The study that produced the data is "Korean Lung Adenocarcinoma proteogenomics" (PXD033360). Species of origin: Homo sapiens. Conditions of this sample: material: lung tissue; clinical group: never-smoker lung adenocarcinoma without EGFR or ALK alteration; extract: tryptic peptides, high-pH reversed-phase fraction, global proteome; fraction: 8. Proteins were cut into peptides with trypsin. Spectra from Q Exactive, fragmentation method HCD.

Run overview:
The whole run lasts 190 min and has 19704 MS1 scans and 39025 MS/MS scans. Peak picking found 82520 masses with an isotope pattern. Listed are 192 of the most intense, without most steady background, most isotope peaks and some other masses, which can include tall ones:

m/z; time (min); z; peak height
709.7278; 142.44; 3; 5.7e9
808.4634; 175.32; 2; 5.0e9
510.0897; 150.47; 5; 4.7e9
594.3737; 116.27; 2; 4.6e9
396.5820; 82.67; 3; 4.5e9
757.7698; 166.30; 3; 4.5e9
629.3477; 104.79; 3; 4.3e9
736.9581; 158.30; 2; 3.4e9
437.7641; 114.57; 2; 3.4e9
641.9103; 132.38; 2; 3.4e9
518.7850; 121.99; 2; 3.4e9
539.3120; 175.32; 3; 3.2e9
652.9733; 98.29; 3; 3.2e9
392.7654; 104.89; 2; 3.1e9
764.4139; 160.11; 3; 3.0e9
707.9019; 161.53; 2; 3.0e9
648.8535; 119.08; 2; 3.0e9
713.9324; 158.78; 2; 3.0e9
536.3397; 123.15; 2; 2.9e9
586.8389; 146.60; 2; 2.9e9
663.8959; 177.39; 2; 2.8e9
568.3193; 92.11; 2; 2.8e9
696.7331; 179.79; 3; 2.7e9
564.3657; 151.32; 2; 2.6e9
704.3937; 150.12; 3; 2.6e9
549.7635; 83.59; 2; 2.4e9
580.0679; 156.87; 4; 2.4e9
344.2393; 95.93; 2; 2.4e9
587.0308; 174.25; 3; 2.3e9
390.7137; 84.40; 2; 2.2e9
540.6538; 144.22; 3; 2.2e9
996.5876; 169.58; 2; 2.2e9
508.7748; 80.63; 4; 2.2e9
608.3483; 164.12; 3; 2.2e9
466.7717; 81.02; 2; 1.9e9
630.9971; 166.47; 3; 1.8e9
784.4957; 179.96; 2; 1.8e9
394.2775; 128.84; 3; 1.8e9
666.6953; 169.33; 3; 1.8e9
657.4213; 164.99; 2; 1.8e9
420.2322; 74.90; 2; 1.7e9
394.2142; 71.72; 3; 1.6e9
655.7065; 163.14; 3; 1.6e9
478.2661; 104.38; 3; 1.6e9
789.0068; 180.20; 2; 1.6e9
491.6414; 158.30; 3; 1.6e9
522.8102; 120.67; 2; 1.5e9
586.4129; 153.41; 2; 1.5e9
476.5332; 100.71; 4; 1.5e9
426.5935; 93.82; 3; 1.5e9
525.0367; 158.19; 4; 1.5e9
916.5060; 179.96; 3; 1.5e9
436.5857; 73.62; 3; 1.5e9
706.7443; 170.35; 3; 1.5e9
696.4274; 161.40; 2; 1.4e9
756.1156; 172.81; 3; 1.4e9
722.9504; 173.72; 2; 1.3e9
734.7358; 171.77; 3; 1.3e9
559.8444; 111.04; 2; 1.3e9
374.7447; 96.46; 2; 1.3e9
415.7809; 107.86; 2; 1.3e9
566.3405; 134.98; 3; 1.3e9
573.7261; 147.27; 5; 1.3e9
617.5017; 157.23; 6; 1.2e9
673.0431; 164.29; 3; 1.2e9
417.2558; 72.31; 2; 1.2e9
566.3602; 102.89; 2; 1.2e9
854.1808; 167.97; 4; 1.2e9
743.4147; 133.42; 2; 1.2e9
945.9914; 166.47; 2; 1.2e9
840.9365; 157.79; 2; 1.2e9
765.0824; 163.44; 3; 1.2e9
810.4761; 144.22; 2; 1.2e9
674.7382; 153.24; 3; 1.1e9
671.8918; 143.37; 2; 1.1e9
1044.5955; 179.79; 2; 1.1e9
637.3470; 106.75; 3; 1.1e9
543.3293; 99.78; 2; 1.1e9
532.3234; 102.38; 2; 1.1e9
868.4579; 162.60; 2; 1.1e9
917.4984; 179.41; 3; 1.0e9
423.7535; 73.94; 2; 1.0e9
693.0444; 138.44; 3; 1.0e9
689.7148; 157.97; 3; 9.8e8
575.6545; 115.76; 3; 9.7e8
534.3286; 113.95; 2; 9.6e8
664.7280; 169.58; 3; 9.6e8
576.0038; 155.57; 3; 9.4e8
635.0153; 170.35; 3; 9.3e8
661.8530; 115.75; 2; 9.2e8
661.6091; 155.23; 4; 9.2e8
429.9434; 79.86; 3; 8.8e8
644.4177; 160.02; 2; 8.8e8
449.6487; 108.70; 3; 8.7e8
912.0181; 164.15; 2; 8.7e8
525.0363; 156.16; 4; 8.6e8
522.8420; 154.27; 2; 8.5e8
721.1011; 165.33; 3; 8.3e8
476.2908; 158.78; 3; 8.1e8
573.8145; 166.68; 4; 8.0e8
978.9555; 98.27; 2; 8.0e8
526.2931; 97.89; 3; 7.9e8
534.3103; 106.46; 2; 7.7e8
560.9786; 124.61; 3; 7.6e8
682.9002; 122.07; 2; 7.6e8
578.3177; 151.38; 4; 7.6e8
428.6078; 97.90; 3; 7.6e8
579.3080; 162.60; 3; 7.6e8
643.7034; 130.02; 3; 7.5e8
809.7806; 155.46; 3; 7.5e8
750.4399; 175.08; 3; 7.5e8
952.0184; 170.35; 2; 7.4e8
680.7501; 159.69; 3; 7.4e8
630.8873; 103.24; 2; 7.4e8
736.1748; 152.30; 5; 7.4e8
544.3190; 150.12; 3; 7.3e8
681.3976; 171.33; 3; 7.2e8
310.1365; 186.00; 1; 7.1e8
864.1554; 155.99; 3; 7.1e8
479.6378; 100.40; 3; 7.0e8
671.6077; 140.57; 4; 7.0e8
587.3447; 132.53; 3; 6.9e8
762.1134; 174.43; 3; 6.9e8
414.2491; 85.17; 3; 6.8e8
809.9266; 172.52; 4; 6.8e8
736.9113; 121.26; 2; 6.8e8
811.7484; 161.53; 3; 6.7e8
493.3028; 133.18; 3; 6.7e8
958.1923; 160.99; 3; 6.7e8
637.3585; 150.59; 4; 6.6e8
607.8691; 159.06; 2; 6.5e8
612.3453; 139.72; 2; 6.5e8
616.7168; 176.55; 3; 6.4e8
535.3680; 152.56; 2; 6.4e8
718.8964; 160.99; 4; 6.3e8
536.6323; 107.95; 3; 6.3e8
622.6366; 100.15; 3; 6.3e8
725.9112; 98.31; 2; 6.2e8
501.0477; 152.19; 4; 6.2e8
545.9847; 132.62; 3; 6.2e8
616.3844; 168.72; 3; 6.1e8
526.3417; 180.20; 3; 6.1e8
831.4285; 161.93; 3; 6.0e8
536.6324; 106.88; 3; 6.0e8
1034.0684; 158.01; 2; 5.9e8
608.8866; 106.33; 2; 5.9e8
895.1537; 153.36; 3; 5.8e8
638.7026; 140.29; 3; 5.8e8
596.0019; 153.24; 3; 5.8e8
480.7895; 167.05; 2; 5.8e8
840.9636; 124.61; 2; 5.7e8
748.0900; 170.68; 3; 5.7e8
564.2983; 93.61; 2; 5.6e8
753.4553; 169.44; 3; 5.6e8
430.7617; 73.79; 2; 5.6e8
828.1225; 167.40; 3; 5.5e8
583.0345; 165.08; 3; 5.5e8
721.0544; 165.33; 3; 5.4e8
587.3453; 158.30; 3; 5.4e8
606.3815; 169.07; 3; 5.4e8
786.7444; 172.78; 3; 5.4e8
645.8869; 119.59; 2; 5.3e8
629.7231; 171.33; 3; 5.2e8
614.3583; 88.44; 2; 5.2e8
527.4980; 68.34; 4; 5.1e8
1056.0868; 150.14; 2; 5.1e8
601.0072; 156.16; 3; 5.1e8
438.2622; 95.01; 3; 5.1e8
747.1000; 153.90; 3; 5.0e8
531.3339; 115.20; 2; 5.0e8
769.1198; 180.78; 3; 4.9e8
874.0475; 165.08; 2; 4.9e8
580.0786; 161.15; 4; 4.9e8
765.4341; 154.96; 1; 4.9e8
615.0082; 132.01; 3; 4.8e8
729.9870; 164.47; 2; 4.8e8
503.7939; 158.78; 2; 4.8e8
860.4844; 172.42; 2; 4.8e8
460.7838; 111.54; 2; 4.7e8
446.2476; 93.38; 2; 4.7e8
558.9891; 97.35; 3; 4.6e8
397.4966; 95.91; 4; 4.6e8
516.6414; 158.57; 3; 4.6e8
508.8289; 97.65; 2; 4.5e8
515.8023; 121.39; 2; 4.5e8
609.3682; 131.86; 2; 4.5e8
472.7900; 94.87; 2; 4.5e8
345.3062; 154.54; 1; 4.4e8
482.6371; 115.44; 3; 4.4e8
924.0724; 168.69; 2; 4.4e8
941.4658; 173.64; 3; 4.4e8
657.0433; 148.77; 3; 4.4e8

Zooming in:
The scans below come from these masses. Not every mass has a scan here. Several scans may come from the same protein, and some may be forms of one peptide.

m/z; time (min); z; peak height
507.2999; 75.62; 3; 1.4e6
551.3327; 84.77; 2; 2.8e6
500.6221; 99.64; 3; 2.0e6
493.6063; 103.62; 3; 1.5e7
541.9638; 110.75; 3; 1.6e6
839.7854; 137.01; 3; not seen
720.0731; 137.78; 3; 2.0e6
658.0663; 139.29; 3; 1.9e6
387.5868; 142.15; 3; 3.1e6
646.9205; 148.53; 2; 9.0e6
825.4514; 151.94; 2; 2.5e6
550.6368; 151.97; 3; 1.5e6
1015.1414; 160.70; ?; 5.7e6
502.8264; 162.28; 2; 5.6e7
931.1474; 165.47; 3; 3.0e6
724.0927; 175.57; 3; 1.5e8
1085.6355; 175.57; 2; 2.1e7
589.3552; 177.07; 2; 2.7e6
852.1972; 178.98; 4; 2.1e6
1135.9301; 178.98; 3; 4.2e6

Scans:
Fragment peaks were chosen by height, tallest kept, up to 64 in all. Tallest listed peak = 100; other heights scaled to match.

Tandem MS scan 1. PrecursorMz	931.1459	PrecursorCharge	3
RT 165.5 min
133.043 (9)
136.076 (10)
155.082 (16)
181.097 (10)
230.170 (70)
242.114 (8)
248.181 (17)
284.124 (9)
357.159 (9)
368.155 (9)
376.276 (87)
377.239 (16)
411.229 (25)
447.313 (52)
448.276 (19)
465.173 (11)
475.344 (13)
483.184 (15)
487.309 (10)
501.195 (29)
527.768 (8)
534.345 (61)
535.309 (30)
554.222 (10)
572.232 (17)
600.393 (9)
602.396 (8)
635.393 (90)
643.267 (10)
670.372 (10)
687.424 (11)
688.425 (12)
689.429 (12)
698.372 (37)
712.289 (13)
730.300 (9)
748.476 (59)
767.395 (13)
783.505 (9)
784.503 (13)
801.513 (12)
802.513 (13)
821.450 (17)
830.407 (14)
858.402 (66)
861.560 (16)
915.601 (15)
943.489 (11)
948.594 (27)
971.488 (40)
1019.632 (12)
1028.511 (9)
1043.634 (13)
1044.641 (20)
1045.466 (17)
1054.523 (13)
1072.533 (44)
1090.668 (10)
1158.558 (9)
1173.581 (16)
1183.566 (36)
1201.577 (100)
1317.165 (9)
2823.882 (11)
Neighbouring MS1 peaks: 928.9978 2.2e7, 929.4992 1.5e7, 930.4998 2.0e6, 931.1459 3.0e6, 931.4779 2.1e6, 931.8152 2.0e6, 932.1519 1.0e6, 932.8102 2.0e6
Fragment assignments: {"y1 +K[TMT6plex]": 376.276, "y2 +A": 447.313, "y3 +S": 534.345, "y4 +T": 635.393, "y5 +L": 748.476, "y6 +L": 861.560, "y7 +S": 948.594, "y8 +A": 1019.632, "y9 +A": 1090.668, "b1 +[TMT6plex]-F": 377.239, "b2 +A": 448.276, "b3 +S": 535.309, "b4 +Y": 698.372, "b5 +C[Carbamidomethyl]": 858.402, "b6 +L": 971.488, "b7 +T": 1072.533, "b8 +E": 1201.577, "b7-H2O": 1054.523, "b8-H2O": 1183.566, "a4": 670.372, "a5": 830.407, "a6": 943.489, "a8": 1173.581, "internal PG": 155.082, "internal PGS": 242.114, "internal EPG": 284.124, "internal PGSGSD": 501.195, "immonium C(cam)": 133.043, "immonium Y": 136.076, "whole tag": 230.170}
Candidate peptides: {"[TMT6plex]-FASYC[Carbamidomethyl]LTEPGSGSDAASLLTSAK[TMT6plex]": "high, 99%"}
Protein: Isobutyryl-CoA dehydrogenase, mitochondrial (ACAD8, Q9UKU7)

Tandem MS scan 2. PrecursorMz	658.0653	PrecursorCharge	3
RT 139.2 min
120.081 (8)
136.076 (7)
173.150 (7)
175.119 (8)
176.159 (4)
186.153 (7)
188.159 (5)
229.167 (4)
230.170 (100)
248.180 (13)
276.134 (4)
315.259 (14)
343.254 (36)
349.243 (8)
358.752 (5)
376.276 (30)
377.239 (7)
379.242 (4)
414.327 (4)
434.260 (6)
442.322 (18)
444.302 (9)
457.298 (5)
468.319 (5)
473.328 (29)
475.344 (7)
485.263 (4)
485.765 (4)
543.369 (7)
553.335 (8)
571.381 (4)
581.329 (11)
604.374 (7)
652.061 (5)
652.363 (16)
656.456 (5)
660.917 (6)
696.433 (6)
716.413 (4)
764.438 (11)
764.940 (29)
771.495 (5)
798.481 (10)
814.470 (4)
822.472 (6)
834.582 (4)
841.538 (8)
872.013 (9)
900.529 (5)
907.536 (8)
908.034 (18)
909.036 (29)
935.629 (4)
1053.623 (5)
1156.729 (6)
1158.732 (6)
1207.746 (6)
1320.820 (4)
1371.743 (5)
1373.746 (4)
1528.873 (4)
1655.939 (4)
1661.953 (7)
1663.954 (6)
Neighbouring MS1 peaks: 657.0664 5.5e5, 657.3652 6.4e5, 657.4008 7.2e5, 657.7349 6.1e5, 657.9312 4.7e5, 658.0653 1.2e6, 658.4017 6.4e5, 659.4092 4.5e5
Fragment assignments: {"y1 +K[TMT6plex]": 376.276, "y3 +TK[TMT6plex]": 834.582, "y4 +T": 935.629, "y4++": 468.319, "y7 +GSQ": 1207.746, "y7++": 604.374, "y8 +I": 1320.820, "y8++": 660.917, "y9++ +A": 696.433, "y11++ +GF": 798.481, "b1 +[TMT6plex]-F": 377.239, "b2 +G": 434.260, "b3 +F": 581.329, "b4 +A": 652.363, "b6 +IG": 822.472, "a1": 349.243, "a3": 553.335, "parent-H2O+++": 652.061, "internal GFA": 276.134, "immonium F": 120.081, "whole tag": 230.170}
Candidate peptides: {"[TMT6plex]-FGFAIGSQTTK[TMT6plex]K[TMT6plex]": "high, 99%"}
Protein: PEST proteolytic signal-containing nuclear protein (PCNP, Q8WW12)

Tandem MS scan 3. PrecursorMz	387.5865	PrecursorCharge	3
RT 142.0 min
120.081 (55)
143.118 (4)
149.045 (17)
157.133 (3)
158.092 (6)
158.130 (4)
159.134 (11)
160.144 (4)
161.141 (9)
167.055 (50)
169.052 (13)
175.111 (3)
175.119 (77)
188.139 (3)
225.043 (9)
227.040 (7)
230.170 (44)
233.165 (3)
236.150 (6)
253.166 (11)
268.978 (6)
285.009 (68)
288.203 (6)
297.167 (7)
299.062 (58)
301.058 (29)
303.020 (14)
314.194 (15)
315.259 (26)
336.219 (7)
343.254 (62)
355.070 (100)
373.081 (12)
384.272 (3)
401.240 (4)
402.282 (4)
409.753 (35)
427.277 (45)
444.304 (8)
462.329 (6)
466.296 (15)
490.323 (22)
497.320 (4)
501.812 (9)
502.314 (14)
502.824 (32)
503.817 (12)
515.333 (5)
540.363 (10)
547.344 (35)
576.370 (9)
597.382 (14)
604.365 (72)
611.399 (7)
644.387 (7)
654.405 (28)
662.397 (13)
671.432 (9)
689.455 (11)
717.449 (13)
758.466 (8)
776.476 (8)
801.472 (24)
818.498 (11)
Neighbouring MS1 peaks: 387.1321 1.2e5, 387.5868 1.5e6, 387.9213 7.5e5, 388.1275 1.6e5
Fragment assignments: {"y1 +R": 175.119, "y3 +LR": 444.304, "y6 +GGL": 671.432, "y6++": 336.219, "y7 +F": 818.498, "y7++": 409.753, "b1 +[TMT6plex]-L": 343.254, "b2 +F": 490.323, "b3 +G": 547.344, "b4 +G": 604.365, "b5 +L": 717.449, "y1-NH3": 158.092, "y2-NH3": 314.194, "y3-NH3": 427.277, "y4-NH3": 540.363, "y5-NH3": 597.382, "y6-NH3": 654.405, "y7-NH3": 801.472, "y7-NH3++": 401.240, "a1": 315.259, "a2": 462.329, "a4": 576.370, "a5": 689.455, "immonium F": 120.081, "whole tag": 230.170}
Candidate peptides: {"[TMT6plex]-LFGGLLRR": "high, 99%"}
Protein: Cartilage-associated protein (CRTAP, O75718)

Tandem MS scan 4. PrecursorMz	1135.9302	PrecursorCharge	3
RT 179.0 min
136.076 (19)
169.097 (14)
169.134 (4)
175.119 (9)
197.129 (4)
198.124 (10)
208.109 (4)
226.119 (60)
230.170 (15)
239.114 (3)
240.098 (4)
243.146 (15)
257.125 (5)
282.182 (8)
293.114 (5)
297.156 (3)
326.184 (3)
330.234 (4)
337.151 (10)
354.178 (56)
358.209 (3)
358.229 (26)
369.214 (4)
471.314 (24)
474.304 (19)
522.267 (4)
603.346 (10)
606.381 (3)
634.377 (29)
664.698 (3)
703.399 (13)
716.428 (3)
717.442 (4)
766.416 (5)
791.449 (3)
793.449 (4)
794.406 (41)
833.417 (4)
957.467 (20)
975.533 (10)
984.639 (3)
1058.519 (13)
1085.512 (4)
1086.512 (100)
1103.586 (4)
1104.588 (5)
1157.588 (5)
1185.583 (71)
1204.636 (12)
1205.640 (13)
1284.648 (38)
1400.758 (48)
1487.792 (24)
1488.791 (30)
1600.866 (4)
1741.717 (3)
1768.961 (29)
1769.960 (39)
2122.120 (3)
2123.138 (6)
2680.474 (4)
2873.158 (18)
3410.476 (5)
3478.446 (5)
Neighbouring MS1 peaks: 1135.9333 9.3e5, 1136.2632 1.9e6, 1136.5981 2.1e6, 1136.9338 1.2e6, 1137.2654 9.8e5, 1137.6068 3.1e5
Fragment assignments: {"y1 +R": 175.119, "y4 +SVL": 474.304, "y5 +E": 603.346, "y6 +L": 716.428, "y8 +C[Carbamidomethyl]V": 975.533, "y9 +Q": 1103.586, "y10 +T": 1204.636, "y12 +PV": 1400.758, "y13 +S": 1487.792, "y14 +L": 1600.866, "y16 +PA": 1768.961, "y19 +PQQ": 2122.120, "b1 +[TMT6plex]-Q": 358.229, "b2 +L": 471.314, "b3 +Y": 634.377, "b4 +C[Carbamidomethyl]": 794.406, "b5 +Y": 957.467, "b6 +E": 1086.512, "b7 +V": 1185.583, "b8 +V": 1284.648, "a1": 330.234, "a3": 606.381, "a4": 766.416, "a6": 1058.519, "a7": 1157.588, "internal PA": 169.097, "internal VP-CO": 169.134, "internal VP": 197.129, "internal PQ-CO": 198.124, "internal PQ": 226.119, "internal QQ": 257.125, "internal PAL": 282.182, "internal YE": 293.114, "internal QPA": 297.156, "internal PQQ": 354.178, "internal PALS": 369.214, "internal PQQPA": 522.267, "immonium Y": 136.076, "whole tag": 230.170, "y9 M+1": 1104.588, "y10 M+1": 1205.640, "y13 M+1": 1488.791, "y16 M+1": 1769.960, "y19 M+1": 2123.138}
Candidate peptides: {"[TMT6plex]-QLYC[Carbamidomethyl]YEVVPQQPALSPVTQC[Carbamidomethyl]VLESVLR": "high, 99%"}
Protein: Coronin-7 (CORO7, P57737)

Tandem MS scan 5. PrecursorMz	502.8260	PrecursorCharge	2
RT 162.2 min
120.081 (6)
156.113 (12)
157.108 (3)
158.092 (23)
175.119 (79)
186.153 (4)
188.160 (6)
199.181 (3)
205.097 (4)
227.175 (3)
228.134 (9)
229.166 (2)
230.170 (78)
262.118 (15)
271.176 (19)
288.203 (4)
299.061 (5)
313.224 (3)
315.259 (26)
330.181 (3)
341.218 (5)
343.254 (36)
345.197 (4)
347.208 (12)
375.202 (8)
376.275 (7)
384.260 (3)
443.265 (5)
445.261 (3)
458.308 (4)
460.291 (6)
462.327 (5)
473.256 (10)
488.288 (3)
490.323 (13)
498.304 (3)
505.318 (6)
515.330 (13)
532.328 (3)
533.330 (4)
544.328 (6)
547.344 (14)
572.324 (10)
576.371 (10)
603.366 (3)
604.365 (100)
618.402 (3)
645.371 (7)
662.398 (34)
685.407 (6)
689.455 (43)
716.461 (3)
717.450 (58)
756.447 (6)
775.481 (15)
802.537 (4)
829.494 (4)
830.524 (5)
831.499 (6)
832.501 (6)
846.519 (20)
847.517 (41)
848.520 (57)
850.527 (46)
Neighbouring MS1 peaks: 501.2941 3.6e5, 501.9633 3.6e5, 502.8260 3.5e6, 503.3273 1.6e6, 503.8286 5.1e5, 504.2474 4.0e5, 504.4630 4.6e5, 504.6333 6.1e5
Against scan 3, the neutral mass is about 156.10 Da lighter. Shared peaks include that scan's b1, b2, b3, b4, b5 and y1. Shifted by that mass: that scan's y3 to 288.203 (y2 here), y6 to 515.330 (y5 here), y7 to 662.398 (y6 here).
Fragment assignments: {"y1 +R": 175.119, "y2 +L": 288.203, "y4 +GL": 458.308, "y5 +G": 515.330, "y6 +F": 662.398, "b1 +[TMT6plex]-L": 343.254, "b2 +F": 490.323, "b3 +G": 547.344, "b4 +G": 604.365, "b5 +L": 717.450, "y1-H2O": 157.108, "y1-NH3": 158.092, "y2-NH3": 271.176, "y3-NH3": 384.260, "y5-NH3": 498.304, "y6-NH3": 645.371, "a1": 315.259, "a2": 462.327, "a4": 576.371, "a5": 689.455, "internal LL-CO": 199.181, "internal FG": 205.097, "internal LL": 227.175, "internal GGL": 228.134, "internal FGG": 262.118, "internal GGLL": 341.218, "internal FGGL": 375.202, "immonium F": 120.081, "whole tag": 230.170}
Candidate peptides: {"[TMT6plex]-LFGGLLR": "high, 99%"}
Protein: Cartilage-associated protein (CRTAP, O75718)

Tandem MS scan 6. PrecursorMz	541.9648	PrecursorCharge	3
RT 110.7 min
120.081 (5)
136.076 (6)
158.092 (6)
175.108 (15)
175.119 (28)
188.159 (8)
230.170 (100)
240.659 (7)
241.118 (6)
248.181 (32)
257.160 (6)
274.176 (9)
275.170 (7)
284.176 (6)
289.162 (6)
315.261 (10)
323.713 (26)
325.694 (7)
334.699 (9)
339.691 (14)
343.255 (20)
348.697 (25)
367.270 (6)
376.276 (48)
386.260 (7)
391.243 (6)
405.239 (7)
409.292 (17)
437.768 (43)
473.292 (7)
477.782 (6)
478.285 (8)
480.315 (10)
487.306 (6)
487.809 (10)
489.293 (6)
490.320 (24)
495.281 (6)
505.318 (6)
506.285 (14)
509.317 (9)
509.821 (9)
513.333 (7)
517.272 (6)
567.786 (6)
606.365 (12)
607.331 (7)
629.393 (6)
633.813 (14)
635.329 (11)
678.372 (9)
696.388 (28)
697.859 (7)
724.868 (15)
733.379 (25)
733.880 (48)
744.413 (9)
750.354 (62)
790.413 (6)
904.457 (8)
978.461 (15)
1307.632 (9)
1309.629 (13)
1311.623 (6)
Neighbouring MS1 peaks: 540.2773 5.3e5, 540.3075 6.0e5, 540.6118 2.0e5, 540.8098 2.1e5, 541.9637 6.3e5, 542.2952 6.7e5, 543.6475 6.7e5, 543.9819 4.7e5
Fragment assignments: {"y1 +K[TMT6plex]": 376.276, "y2 +N": 490.320, "y3++ +R": 323.713, "y5++ +LD": 437.768, "y6++ +D": 495.281, "b1 +[TMT6plex]-L": 343.255, "b2 +M[Dioxidation]": 506.285, "b3 +E": 635.329, "b4 +D": 750.354, "b6 +LD": 978.461, "b7++ +R": 567.786, "y2-NH3": 473.292, "y3-NH3": 629.393, "y4-NH3": 744.413, "a1": 315.261, "a2": 478.285, "a3": 607.331, "whole tag": 230.170}
Candidate peptides: {"[TMT6plex]-LM[Dioxidation]EDLDRNK[TMT6plex]": "fairly high, 90%"}
Protein: Protein S100-A6 (S100A6, P06703)

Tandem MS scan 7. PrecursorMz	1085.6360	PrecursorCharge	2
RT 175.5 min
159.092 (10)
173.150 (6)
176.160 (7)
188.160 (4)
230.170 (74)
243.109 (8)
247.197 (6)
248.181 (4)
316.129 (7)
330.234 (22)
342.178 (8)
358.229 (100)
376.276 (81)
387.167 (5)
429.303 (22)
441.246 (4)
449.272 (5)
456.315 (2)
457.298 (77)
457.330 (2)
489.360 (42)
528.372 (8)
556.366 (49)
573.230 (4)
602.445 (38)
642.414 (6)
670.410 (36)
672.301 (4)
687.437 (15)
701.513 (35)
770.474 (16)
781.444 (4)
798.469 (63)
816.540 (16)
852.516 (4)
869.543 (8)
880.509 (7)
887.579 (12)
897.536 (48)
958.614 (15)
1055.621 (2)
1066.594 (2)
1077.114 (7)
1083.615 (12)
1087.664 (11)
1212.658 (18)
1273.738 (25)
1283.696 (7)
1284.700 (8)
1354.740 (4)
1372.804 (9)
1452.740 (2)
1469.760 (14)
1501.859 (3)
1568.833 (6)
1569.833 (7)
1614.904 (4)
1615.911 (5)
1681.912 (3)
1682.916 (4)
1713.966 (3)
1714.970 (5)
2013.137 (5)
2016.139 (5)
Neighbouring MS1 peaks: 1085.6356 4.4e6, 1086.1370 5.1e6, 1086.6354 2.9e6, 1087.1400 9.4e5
Fragment assignments: {"y1 +K[TMT6plex]": 376.276, "y2 +I": 489.360, "y3 +L": 602.445, "y4 +V": 701.513, "y5 +D": 816.540, "y6 +A": 887.579, "y7 +A": 958.614, "y8 +E": 1087.664, "y9 +W": 1273.738, "y10 +V": 1372.804, "y12 +NQ": 1614.904, "y13 +V": 1713.966, "b1 +[TMT6plex]-Q": 358.229, "b2 +V": 457.298, "b3 +V": 556.366, "b4 +N": 670.410, "b5 +Q": 798.469, "b6 +V": 897.536, "b7 +W": 1083.615, "b8 +E": 1212.658, "b9 +A": 1283.696, "b10 +A": 1354.740, "b11 +D": 1469.760, "b12 +V": 1568.833, "b13 +L": 1681.912, "b5-NH3": 781.444, "b6-NH3": 880.509, "b7-NH3": 1066.594, "b11-NH3": 1452.740, "a1": 330.234, "a2": 429.303, "a3": 528.372, "a4": 642.414, "a5": 770.474, "a6": 869.543, "a7": 1055.621, "parent-NH3++": 1077.114, "internal NQ": 243.109, "internal WE": 316.129, "internal VNQ": 342.178, "internal WEA": 387.167, "internal VVNQ": 441.246, "immonium W": 159.092, "whole tag": 230.170, "b9 M+1": 1284.700, "b12 M+1": 1569.833, "y12 M+1": 1615.911, "b13 M+1": 1682.916, "y13 M+1": 1714.970}
Candidate peptides: {"[TMT6plex]-QVVNQVWEAADVLIK[TMT6plex]": "high, 99%"}
Protein: E3 ubiquitin-protein ligase HUWE1 (HUWE1, Q7Z6Z7)

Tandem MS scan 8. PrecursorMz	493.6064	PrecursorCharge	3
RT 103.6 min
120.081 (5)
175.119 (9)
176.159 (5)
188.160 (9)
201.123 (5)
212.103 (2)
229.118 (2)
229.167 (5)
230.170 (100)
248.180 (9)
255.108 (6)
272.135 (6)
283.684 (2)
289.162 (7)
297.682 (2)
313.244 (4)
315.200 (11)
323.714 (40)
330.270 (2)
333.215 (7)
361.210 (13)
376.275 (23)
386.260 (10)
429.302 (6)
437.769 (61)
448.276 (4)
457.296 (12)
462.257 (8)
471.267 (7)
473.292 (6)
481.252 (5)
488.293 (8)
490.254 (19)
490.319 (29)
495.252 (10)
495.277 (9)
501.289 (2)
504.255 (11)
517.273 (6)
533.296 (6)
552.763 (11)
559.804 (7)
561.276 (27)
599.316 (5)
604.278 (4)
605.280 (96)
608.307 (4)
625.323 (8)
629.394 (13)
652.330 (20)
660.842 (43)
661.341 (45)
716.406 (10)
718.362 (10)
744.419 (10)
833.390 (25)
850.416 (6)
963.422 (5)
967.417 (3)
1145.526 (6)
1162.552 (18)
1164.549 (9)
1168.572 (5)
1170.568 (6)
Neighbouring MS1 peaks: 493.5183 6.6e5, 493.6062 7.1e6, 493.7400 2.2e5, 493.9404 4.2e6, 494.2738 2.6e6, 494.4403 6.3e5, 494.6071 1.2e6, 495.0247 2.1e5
Compared with scan 6, the neutral mass is about 145.08 Da lighter. Shared peaks include that scan's y1, y2, y3++, y5++ and y6++. Moved by the same mass, divided by the ion's charge: that scan's b2 to 361.210 (b1 here), b3 to 490.254 (b2 here), b4 to 605.280 (b3 here), b6 to 833.390 (b5 here), b7++ to 495.252 (b6++ here).
Fragment assignments: {"y1 +K[TMT6plex]": 376.275, "y2 +N": 490.319, "y3++ +R": 323.714, "y5++ +LD": 437.769, "y6++ +D": 495.277, "y7++ +E": 559.804, "b1 +[TMT6plex]-M": 361.210, "b2 +E": 490.254, "b3 +D": 605.280, "b4 +L": 718.362, "b5 +D": 833.390, "b6++ +R": 495.252, "y2-NH3": 473.292, "y3-NH3": 629.394, "y3-NH3++": 315.200, "y4-NH3": 744.419, "a1": 333.215, "a2": 462.257, "internal DL-CO": 201.123, "internal DL": 229.118, "internal DR": 272.135, "whole tag": 230.170}
Candidate peptides: {"[TMT6plex]-MEDLDRNK[TMT6plex]": "high, 99%"}
Protein: Protein S100-A6 (S100A6, P06703)

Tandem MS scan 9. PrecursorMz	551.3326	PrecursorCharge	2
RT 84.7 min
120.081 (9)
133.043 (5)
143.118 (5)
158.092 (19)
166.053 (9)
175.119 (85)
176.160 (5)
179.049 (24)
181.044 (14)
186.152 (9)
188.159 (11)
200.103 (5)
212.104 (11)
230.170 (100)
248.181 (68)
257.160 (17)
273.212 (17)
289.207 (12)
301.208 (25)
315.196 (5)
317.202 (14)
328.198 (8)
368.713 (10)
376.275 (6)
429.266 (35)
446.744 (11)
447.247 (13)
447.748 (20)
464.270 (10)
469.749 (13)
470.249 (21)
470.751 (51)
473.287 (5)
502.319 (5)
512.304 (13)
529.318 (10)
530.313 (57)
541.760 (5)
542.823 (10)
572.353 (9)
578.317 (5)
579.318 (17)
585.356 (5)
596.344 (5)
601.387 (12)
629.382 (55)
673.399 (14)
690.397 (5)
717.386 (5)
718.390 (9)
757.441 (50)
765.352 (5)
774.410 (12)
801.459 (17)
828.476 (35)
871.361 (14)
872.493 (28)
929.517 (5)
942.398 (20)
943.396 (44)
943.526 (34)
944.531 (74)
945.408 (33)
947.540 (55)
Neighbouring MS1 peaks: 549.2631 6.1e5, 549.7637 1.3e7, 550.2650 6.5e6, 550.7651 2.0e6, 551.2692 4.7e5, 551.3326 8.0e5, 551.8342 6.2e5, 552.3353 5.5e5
Fragment assignments: {"y1 +R": 175.119, "y4 +QAV": 473.287, "y5 +V": 572.353, "y6 +T": 673.399, "y7 +Q": 801.459, "b1 +[TMT6plex]-A": 301.208, "b2 +Q": 429.266, "b3 +T": 530.313, "b4 +V": 629.382, "b5 +Q": 757.441, "b6 +A": 828.476, "y1-NH3": 158.092, "y2-NH3": 257.160, "y3-NH3": 328.198, "b3-H2O": 512.304, "a1": 273.212, "a3": 502.319, "a4": 601.387, "parent-NH3++": 542.823, "whole tag": 230.170}
Candidate peptides: {"[TMT6plex]-AQTVQAVR": "high, 99%"}
Protein: PHD and RING finger domain-containing protein 1 (PHRF1, Q9P1Y6)

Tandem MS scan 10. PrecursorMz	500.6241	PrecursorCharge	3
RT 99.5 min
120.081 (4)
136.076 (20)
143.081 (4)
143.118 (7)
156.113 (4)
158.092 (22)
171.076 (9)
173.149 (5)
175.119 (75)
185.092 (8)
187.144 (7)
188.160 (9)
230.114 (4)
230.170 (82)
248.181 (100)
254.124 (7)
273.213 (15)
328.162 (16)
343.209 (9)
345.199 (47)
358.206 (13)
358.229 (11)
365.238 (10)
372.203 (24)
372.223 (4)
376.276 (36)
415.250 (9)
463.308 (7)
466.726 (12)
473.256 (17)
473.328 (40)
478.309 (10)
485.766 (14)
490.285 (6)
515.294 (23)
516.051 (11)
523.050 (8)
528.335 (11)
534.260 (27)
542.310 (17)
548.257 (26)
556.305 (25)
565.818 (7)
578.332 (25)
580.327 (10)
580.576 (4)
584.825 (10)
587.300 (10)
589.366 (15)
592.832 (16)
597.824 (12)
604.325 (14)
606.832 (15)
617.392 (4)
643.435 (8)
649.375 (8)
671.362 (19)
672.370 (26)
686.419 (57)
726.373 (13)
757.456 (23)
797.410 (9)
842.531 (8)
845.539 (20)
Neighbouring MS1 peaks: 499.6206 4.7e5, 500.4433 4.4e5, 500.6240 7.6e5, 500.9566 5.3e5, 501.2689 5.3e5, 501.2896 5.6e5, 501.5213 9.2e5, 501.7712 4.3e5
Fragment assignments: {"y1 +R": 175.119, "y5": 589.366, "y6 +P": 686.419, "y7 +A": 757.456, "y10++ +QNR": 578.332, "b1 +[TMT6plex]-D": 345.199, "b2 +Q": 473.256, "b3 +N": 587.300, "b4++ +R": 372.203, "b8++": 556.305, "b9++ +T": 606.832, "y1-NH3": 158.092, "y3-NH3": 372.223, "b4-NH3": 726.373, "b5-NH3": 797.410, "b9-H2O++": 597.824, "whole tag": 230.170}
Candidate peptides: {"[TMT6plex]-DQNRAPSLTLR": "fairly high, 90%"}
Protein: TLC domain-containing protein 3A (TLCD3A, Q8TBR7)

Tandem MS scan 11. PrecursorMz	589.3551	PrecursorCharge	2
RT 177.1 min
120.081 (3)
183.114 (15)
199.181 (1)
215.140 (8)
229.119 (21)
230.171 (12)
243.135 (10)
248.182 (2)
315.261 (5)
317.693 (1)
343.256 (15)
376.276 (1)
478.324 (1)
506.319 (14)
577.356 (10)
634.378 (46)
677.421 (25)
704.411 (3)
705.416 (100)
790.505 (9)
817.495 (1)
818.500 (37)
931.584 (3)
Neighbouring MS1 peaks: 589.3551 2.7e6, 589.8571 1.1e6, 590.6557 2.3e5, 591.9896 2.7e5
Fragment assignments: no ion series assigned
Candidate peptides: no peptide assigned

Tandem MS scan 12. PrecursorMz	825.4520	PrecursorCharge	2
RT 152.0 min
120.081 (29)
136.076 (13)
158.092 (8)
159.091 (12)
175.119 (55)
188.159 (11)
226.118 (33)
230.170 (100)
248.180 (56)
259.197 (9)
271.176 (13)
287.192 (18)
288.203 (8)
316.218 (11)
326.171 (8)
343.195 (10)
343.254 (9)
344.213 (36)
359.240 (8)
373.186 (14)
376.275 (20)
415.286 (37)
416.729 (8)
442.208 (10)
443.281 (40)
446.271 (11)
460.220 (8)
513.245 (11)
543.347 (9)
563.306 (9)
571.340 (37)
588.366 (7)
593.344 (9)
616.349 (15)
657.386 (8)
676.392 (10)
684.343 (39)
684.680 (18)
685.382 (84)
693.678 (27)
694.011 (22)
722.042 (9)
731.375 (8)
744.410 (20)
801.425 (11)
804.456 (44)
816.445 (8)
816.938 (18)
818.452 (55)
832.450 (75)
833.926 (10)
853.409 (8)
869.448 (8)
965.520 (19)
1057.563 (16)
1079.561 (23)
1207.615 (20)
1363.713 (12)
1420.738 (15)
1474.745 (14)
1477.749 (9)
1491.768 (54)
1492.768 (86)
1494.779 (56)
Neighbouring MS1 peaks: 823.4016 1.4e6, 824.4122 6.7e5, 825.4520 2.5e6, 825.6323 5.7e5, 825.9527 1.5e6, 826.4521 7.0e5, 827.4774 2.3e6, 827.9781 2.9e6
Fragment assignments: {"y1 +R": 175.119, "y2 +L": 288.203, "y3 +A": 359.240, "y4 +S": 446.271, "y5 +F": 593.344, "y7 +PQ": 818.452, "y8 +F": 965.520, "y9 +N": 1079.561, "y10 +Q": 1207.615, "y12 +GV": 1363.713, "b1 +[TMT6plex]-G": 287.192, "b2 +G": 344.213, "b3 +V": 443.281, "b4 +Q": 571.340, "b5 +N": 685.382, "b6 +F": 832.450, "b8 +PQ": 1057.563, "y1-NH3": 158.092, "y2-NH3": 271.176, "y7-NH3": 801.425, "a1": 259.197, "a2": 316.218, "a3": 415.286, "a4": 543.347, "a5": 657.386, "a6": 804.456, "parent-H2O++": 816.445, "parent-NH3++": 816.938, "internal PQ": 226.118, "internal FPQ": 373.186, "internal PQFS": 460.220, "immonium F": 120.081, "whole tag": 230.170}
Candidate peptides: {"[TMT6plex]-GGVQNFPQFSALR": "high, 99%"}
Protein: E3 ubiquitin-protein ligase HUWE1 (HUWE1, Q7Z6Z7)

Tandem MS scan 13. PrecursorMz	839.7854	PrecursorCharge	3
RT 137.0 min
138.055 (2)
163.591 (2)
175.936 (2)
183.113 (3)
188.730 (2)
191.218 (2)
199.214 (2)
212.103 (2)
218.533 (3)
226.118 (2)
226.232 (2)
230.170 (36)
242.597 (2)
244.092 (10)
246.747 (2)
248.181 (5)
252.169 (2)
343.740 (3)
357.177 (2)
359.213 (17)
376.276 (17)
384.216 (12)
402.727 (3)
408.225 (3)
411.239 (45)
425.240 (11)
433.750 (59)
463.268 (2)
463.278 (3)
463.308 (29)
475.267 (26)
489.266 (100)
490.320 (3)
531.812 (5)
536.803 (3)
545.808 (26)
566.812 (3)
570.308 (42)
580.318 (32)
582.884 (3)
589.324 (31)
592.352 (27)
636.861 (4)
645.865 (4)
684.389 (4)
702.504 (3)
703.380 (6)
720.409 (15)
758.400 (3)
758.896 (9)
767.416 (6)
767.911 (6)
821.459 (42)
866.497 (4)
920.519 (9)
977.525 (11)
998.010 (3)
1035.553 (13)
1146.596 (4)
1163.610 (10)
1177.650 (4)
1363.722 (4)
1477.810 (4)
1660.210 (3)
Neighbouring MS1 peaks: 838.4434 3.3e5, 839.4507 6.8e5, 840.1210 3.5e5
Fragment assignments: {"y1 +K[TMT6plex]": 376.276, "y2 +S": 463.308, "y3 +E": 592.352, "y4 +Q": 720.409, "y5 +T": 821.459, "y6 +V": 920.519, "y7 +D": 1035.553, "y8 +Q": 1163.610, "y10 +SI": 1363.722, "b1 +[TMT6plex]-E": 359.213, "b3 +PN": 570.308, "y4-NH3": 703.380, "b7-CH4SO": 977.525, "internal IQD": 357.177, "whole tag": 230.170}
Candidate peptides: {"[TMT6plex]-EPNPM[Oxidation]VQLSIQDVTQESK[TMT6plex]": "fairly high, 90%"}
Protein: Extended synaptotagmin-1 (ESYT1, Q9BSJ8)

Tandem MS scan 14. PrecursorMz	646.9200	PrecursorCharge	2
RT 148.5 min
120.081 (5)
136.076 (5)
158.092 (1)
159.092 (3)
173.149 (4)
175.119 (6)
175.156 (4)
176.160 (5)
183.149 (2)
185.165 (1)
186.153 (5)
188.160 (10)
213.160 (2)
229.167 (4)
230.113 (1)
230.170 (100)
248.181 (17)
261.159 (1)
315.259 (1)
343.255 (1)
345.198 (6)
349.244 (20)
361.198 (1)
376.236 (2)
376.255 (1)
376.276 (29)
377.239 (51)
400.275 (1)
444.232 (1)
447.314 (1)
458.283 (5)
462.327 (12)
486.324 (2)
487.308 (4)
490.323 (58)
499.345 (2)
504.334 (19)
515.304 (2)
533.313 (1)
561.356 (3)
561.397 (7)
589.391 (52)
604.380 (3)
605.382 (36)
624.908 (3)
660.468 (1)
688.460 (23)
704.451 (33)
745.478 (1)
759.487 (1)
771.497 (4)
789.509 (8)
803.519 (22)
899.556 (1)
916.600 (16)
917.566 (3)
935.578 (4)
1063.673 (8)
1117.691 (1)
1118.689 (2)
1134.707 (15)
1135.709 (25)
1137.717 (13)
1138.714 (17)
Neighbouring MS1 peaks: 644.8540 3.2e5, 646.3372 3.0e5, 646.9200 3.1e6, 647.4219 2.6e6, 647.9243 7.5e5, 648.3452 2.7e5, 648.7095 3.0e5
Fragment assignments: {"y1 +K[TMT6plex]": 376.276, "y2 +Q": 504.334, "y3 +T": 605.382, "y4 +V": 704.451, "y5 +V": 803.519, "y6 +L": 916.600, "b1 +[TMT6plex]-F": 377.239, "b2 +L": 490.323, "b3 +V": 589.391, "b4 +V": 688.460, "b5 +T": 789.509, "b6 +Q": 917.566, "y2-H2O": 486.324, "y2-NH3": 487.308, "b5-H2O": 771.497, "b6-H2O": 899.556, "a1": 349.244, "a2": 462.327, "a3": 561.397, "a4": 660.468, "internal LV-CO": 185.165, "internal LV": 213.160, "internal TQ": 230.113, "immonium F": 120.081, "whole tag": 230.170}
Candidate peptides: {"[TMT6plex]-FLVVTQK[TMT6plex]": "high, 99%"}
Protein: E3 ubiquitin-protein ligase HUWE1 (HUWE1, Q7Z6Z7)

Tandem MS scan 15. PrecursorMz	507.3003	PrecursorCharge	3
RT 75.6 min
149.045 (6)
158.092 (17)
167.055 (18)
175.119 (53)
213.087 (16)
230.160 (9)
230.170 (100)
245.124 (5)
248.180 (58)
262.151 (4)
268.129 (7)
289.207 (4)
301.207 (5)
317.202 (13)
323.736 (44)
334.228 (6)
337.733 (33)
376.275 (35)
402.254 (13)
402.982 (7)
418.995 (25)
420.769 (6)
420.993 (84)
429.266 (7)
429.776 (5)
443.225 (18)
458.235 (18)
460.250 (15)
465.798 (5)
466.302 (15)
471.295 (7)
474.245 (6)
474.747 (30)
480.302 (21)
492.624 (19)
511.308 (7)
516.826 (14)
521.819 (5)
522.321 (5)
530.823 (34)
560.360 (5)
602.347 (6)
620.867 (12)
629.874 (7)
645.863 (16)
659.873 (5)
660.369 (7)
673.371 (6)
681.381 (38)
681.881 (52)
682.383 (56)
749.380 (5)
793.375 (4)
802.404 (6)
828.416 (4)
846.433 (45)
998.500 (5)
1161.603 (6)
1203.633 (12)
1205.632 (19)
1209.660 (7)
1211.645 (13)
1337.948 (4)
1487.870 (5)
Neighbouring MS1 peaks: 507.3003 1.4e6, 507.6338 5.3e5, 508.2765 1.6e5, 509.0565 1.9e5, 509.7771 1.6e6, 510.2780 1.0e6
Fragment assignments: {"y1 +R": 175.119, "y2 +S": 262.151, "y4 +PT": 460.250, "y7 +STT": 749.380, "y8 +P": 846.433, "y9++ +K[TMT6plex]": 602.347, "b1 +[TMT6plex]-S": 317.202, "b2++ +K[TMT6plex]": 337.733, "b4++ +PS": 429.776, "b5++ +T": 480.302, "b6++ +T": 530.823, "b8++ +PT": 629.874, "y1-NH3": 158.092, "y2-NH3": 245.124, "y4-NH3": 443.225, "y8-H2O": 828.416, "b4-H2O++": 420.769, "b5-H2O++": 471.295, "b6-H2O++": 521.819, "b8-H2O++": 620.867, "a1": 289.207, "whole tag": 230.170, "b6-H2O++ M+1": 522.321}
Candidate peptides: {"[TMT6plex]-SK[TMT6plex]PSTTPTSR": "high, 99%"}
Protein: Spermatogenesis-associated protein 2 (SPATA2, Q9UM82)

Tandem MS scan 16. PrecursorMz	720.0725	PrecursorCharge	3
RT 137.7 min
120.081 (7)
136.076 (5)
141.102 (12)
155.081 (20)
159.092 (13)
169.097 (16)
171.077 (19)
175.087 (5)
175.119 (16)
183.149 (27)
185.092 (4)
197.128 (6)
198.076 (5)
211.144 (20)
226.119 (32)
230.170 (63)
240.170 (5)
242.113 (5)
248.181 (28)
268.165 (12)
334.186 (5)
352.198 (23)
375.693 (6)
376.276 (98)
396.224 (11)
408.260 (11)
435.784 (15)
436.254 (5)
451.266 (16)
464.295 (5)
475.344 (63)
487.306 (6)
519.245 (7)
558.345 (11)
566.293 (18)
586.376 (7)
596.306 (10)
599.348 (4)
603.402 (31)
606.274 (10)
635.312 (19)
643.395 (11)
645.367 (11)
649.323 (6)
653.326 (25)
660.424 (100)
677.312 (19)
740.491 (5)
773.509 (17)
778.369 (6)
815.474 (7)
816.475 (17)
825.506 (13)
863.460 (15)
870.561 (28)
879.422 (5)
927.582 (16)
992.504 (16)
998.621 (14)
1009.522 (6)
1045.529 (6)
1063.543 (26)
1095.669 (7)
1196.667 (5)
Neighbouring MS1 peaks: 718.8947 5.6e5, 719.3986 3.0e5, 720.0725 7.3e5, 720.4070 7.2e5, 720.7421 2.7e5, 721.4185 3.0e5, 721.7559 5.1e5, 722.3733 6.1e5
Fragment assignments: {"y1 +K[TMT6plex]": 376.276, "y2 +V": 475.344, "y3 +Q": 603.402, "y4 +G": 660.424, "y5 +L": 773.509, "y6 +P": 870.561, "y6++": 435.784, "y7 +G": 927.582, "y7++": 464.295, "y8 +A": 998.621, "y9 +P": 1095.669, "b3 +LTH": 352.198, "b4 +V": 451.266, "b5 +D": 566.293, "b6 +S": 653.326, "b7++ +P": 375.693, "b8 +L": 863.460, "b9 +E": 992.504, "b10 +A": 1063.543, "y3-NH3": 586.376, "y4-NH3": 643.395, "b2-H2O": 197.128, "b3-H2O": 334.186, "b6-H2O": 635.312, "b10-H2O": 1045.529, "internal AP-CO": 141.102, "internal GP": 155.081, "internal AP": 169.097, "internal PL-CO": 183.149, "internal SP": 185.092, "internal PL": 211.144, "internal PAG": 226.119, "internal GPL": 268.165, "internal PLGQ": 396.224, "internal PAGPL": 436.254, "whole tag": 230.170}
Candidate peptides: {"LTHVDSPLEAPAGPLGQVK[TMT6plex]": "high, 99%"}
Protein: Extended synaptotagmin-1 (ESYT1, Q9BSJ8)

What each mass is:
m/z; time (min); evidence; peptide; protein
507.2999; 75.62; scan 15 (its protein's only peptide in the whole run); [TMT6plex]-SK[TMT6plex]PSTTPTSR; SPATA2 (rests on one peptide)
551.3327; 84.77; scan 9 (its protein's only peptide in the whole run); [TMT6plex]-AQTVQAVR; PHRF1 (rests on one peptide)
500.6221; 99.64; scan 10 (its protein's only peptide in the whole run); [TMT6plex]-DQNRAPSLTLR; TLCD3A (rests on one peptide)
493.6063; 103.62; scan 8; [TMT6plex]-MEDLDRNK[TMT6plex]; S100A6
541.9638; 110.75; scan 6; [TMT6plex]-LM[Dioxidation]EDLDRNK[TMT6plex]; S100A6
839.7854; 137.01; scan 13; [TMT6plex]-EPNPM[Oxidation]VQLSIQDVTQESK[TMT6plex]; ESYT1
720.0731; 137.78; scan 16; LTHVDSPLEAPAGPLGQVK[TMT6plex]; ESYT1
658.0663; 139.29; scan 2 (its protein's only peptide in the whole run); [TMT6plex]-FGFAIGSQTTK[TMT6plex]K[TMT6plex]; PCNP (rests on one peptide)
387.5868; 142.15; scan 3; [TMT6plex]-LFGGLLRR; CRTAP
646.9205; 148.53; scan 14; [TMT6plex]-FLVVTQK[TMT6plex]; HUWE1
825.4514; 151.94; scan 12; [TMT6plex]-GGVQNFPQFSALR; HUWE1
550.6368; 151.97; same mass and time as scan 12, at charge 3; [TMT6plex]-GGVQNFPQFSALR; HUWE1
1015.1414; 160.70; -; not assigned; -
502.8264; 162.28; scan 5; [TMT6plex]-LFGGLLR; CRTAP
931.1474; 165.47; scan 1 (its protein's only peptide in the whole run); [TMT6plex]-FASYC[Carbamidomethyl]LTEPGSGSDAASLLTSAK[TMT6plex]; ACAD8 (rests on one peptide)
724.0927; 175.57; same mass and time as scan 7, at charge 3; [TMT6plex]-QVVNQVWEAADVLIK[TMT6plex]; HUWE1
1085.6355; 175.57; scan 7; [TMT6plex]-QVVNQVWEAADVLIK[TMT6plex]; HUWE1
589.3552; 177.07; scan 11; not assigned; -
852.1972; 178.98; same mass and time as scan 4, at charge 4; [TMT6plex]-QLYC[Carbamidomethyl]YEVVPQQPALSPVTQC[Carbamidomethyl]VLESVLR; CORO7
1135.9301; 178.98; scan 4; [TMT6plex]-QLYC[Carbamidomethyl]YEVVPQQPALSPVTQC[Carbamidomethyl]VLESVLR; CORO7

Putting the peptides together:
- Scans 3 and 5: 2 peptides of Cartilage-associated protein (CRTAP, O75718). These scans cover residues 108-115 of its 401 residues.
- Scans 6 and 8: 2 peptides of Protein S100-A6 (S100A6, P06703). These scans cover residues 56-64 of its 90 residues.
- Scans 7, 12 and 14: 3 peptides of E3 ubiquitin-protein ligase HUWE1 (HUWE1, Q7Z6Z7). These scans cover residues 1228-1247 and 1483-1497 of its 4374 residues.
- Scans 13 and 16: 2 peptides of Extended synaptotagmin-1 (ESYT1, Q9BSJ8). These scans cover residues 498-515 and 958-976 of its 1104 residues.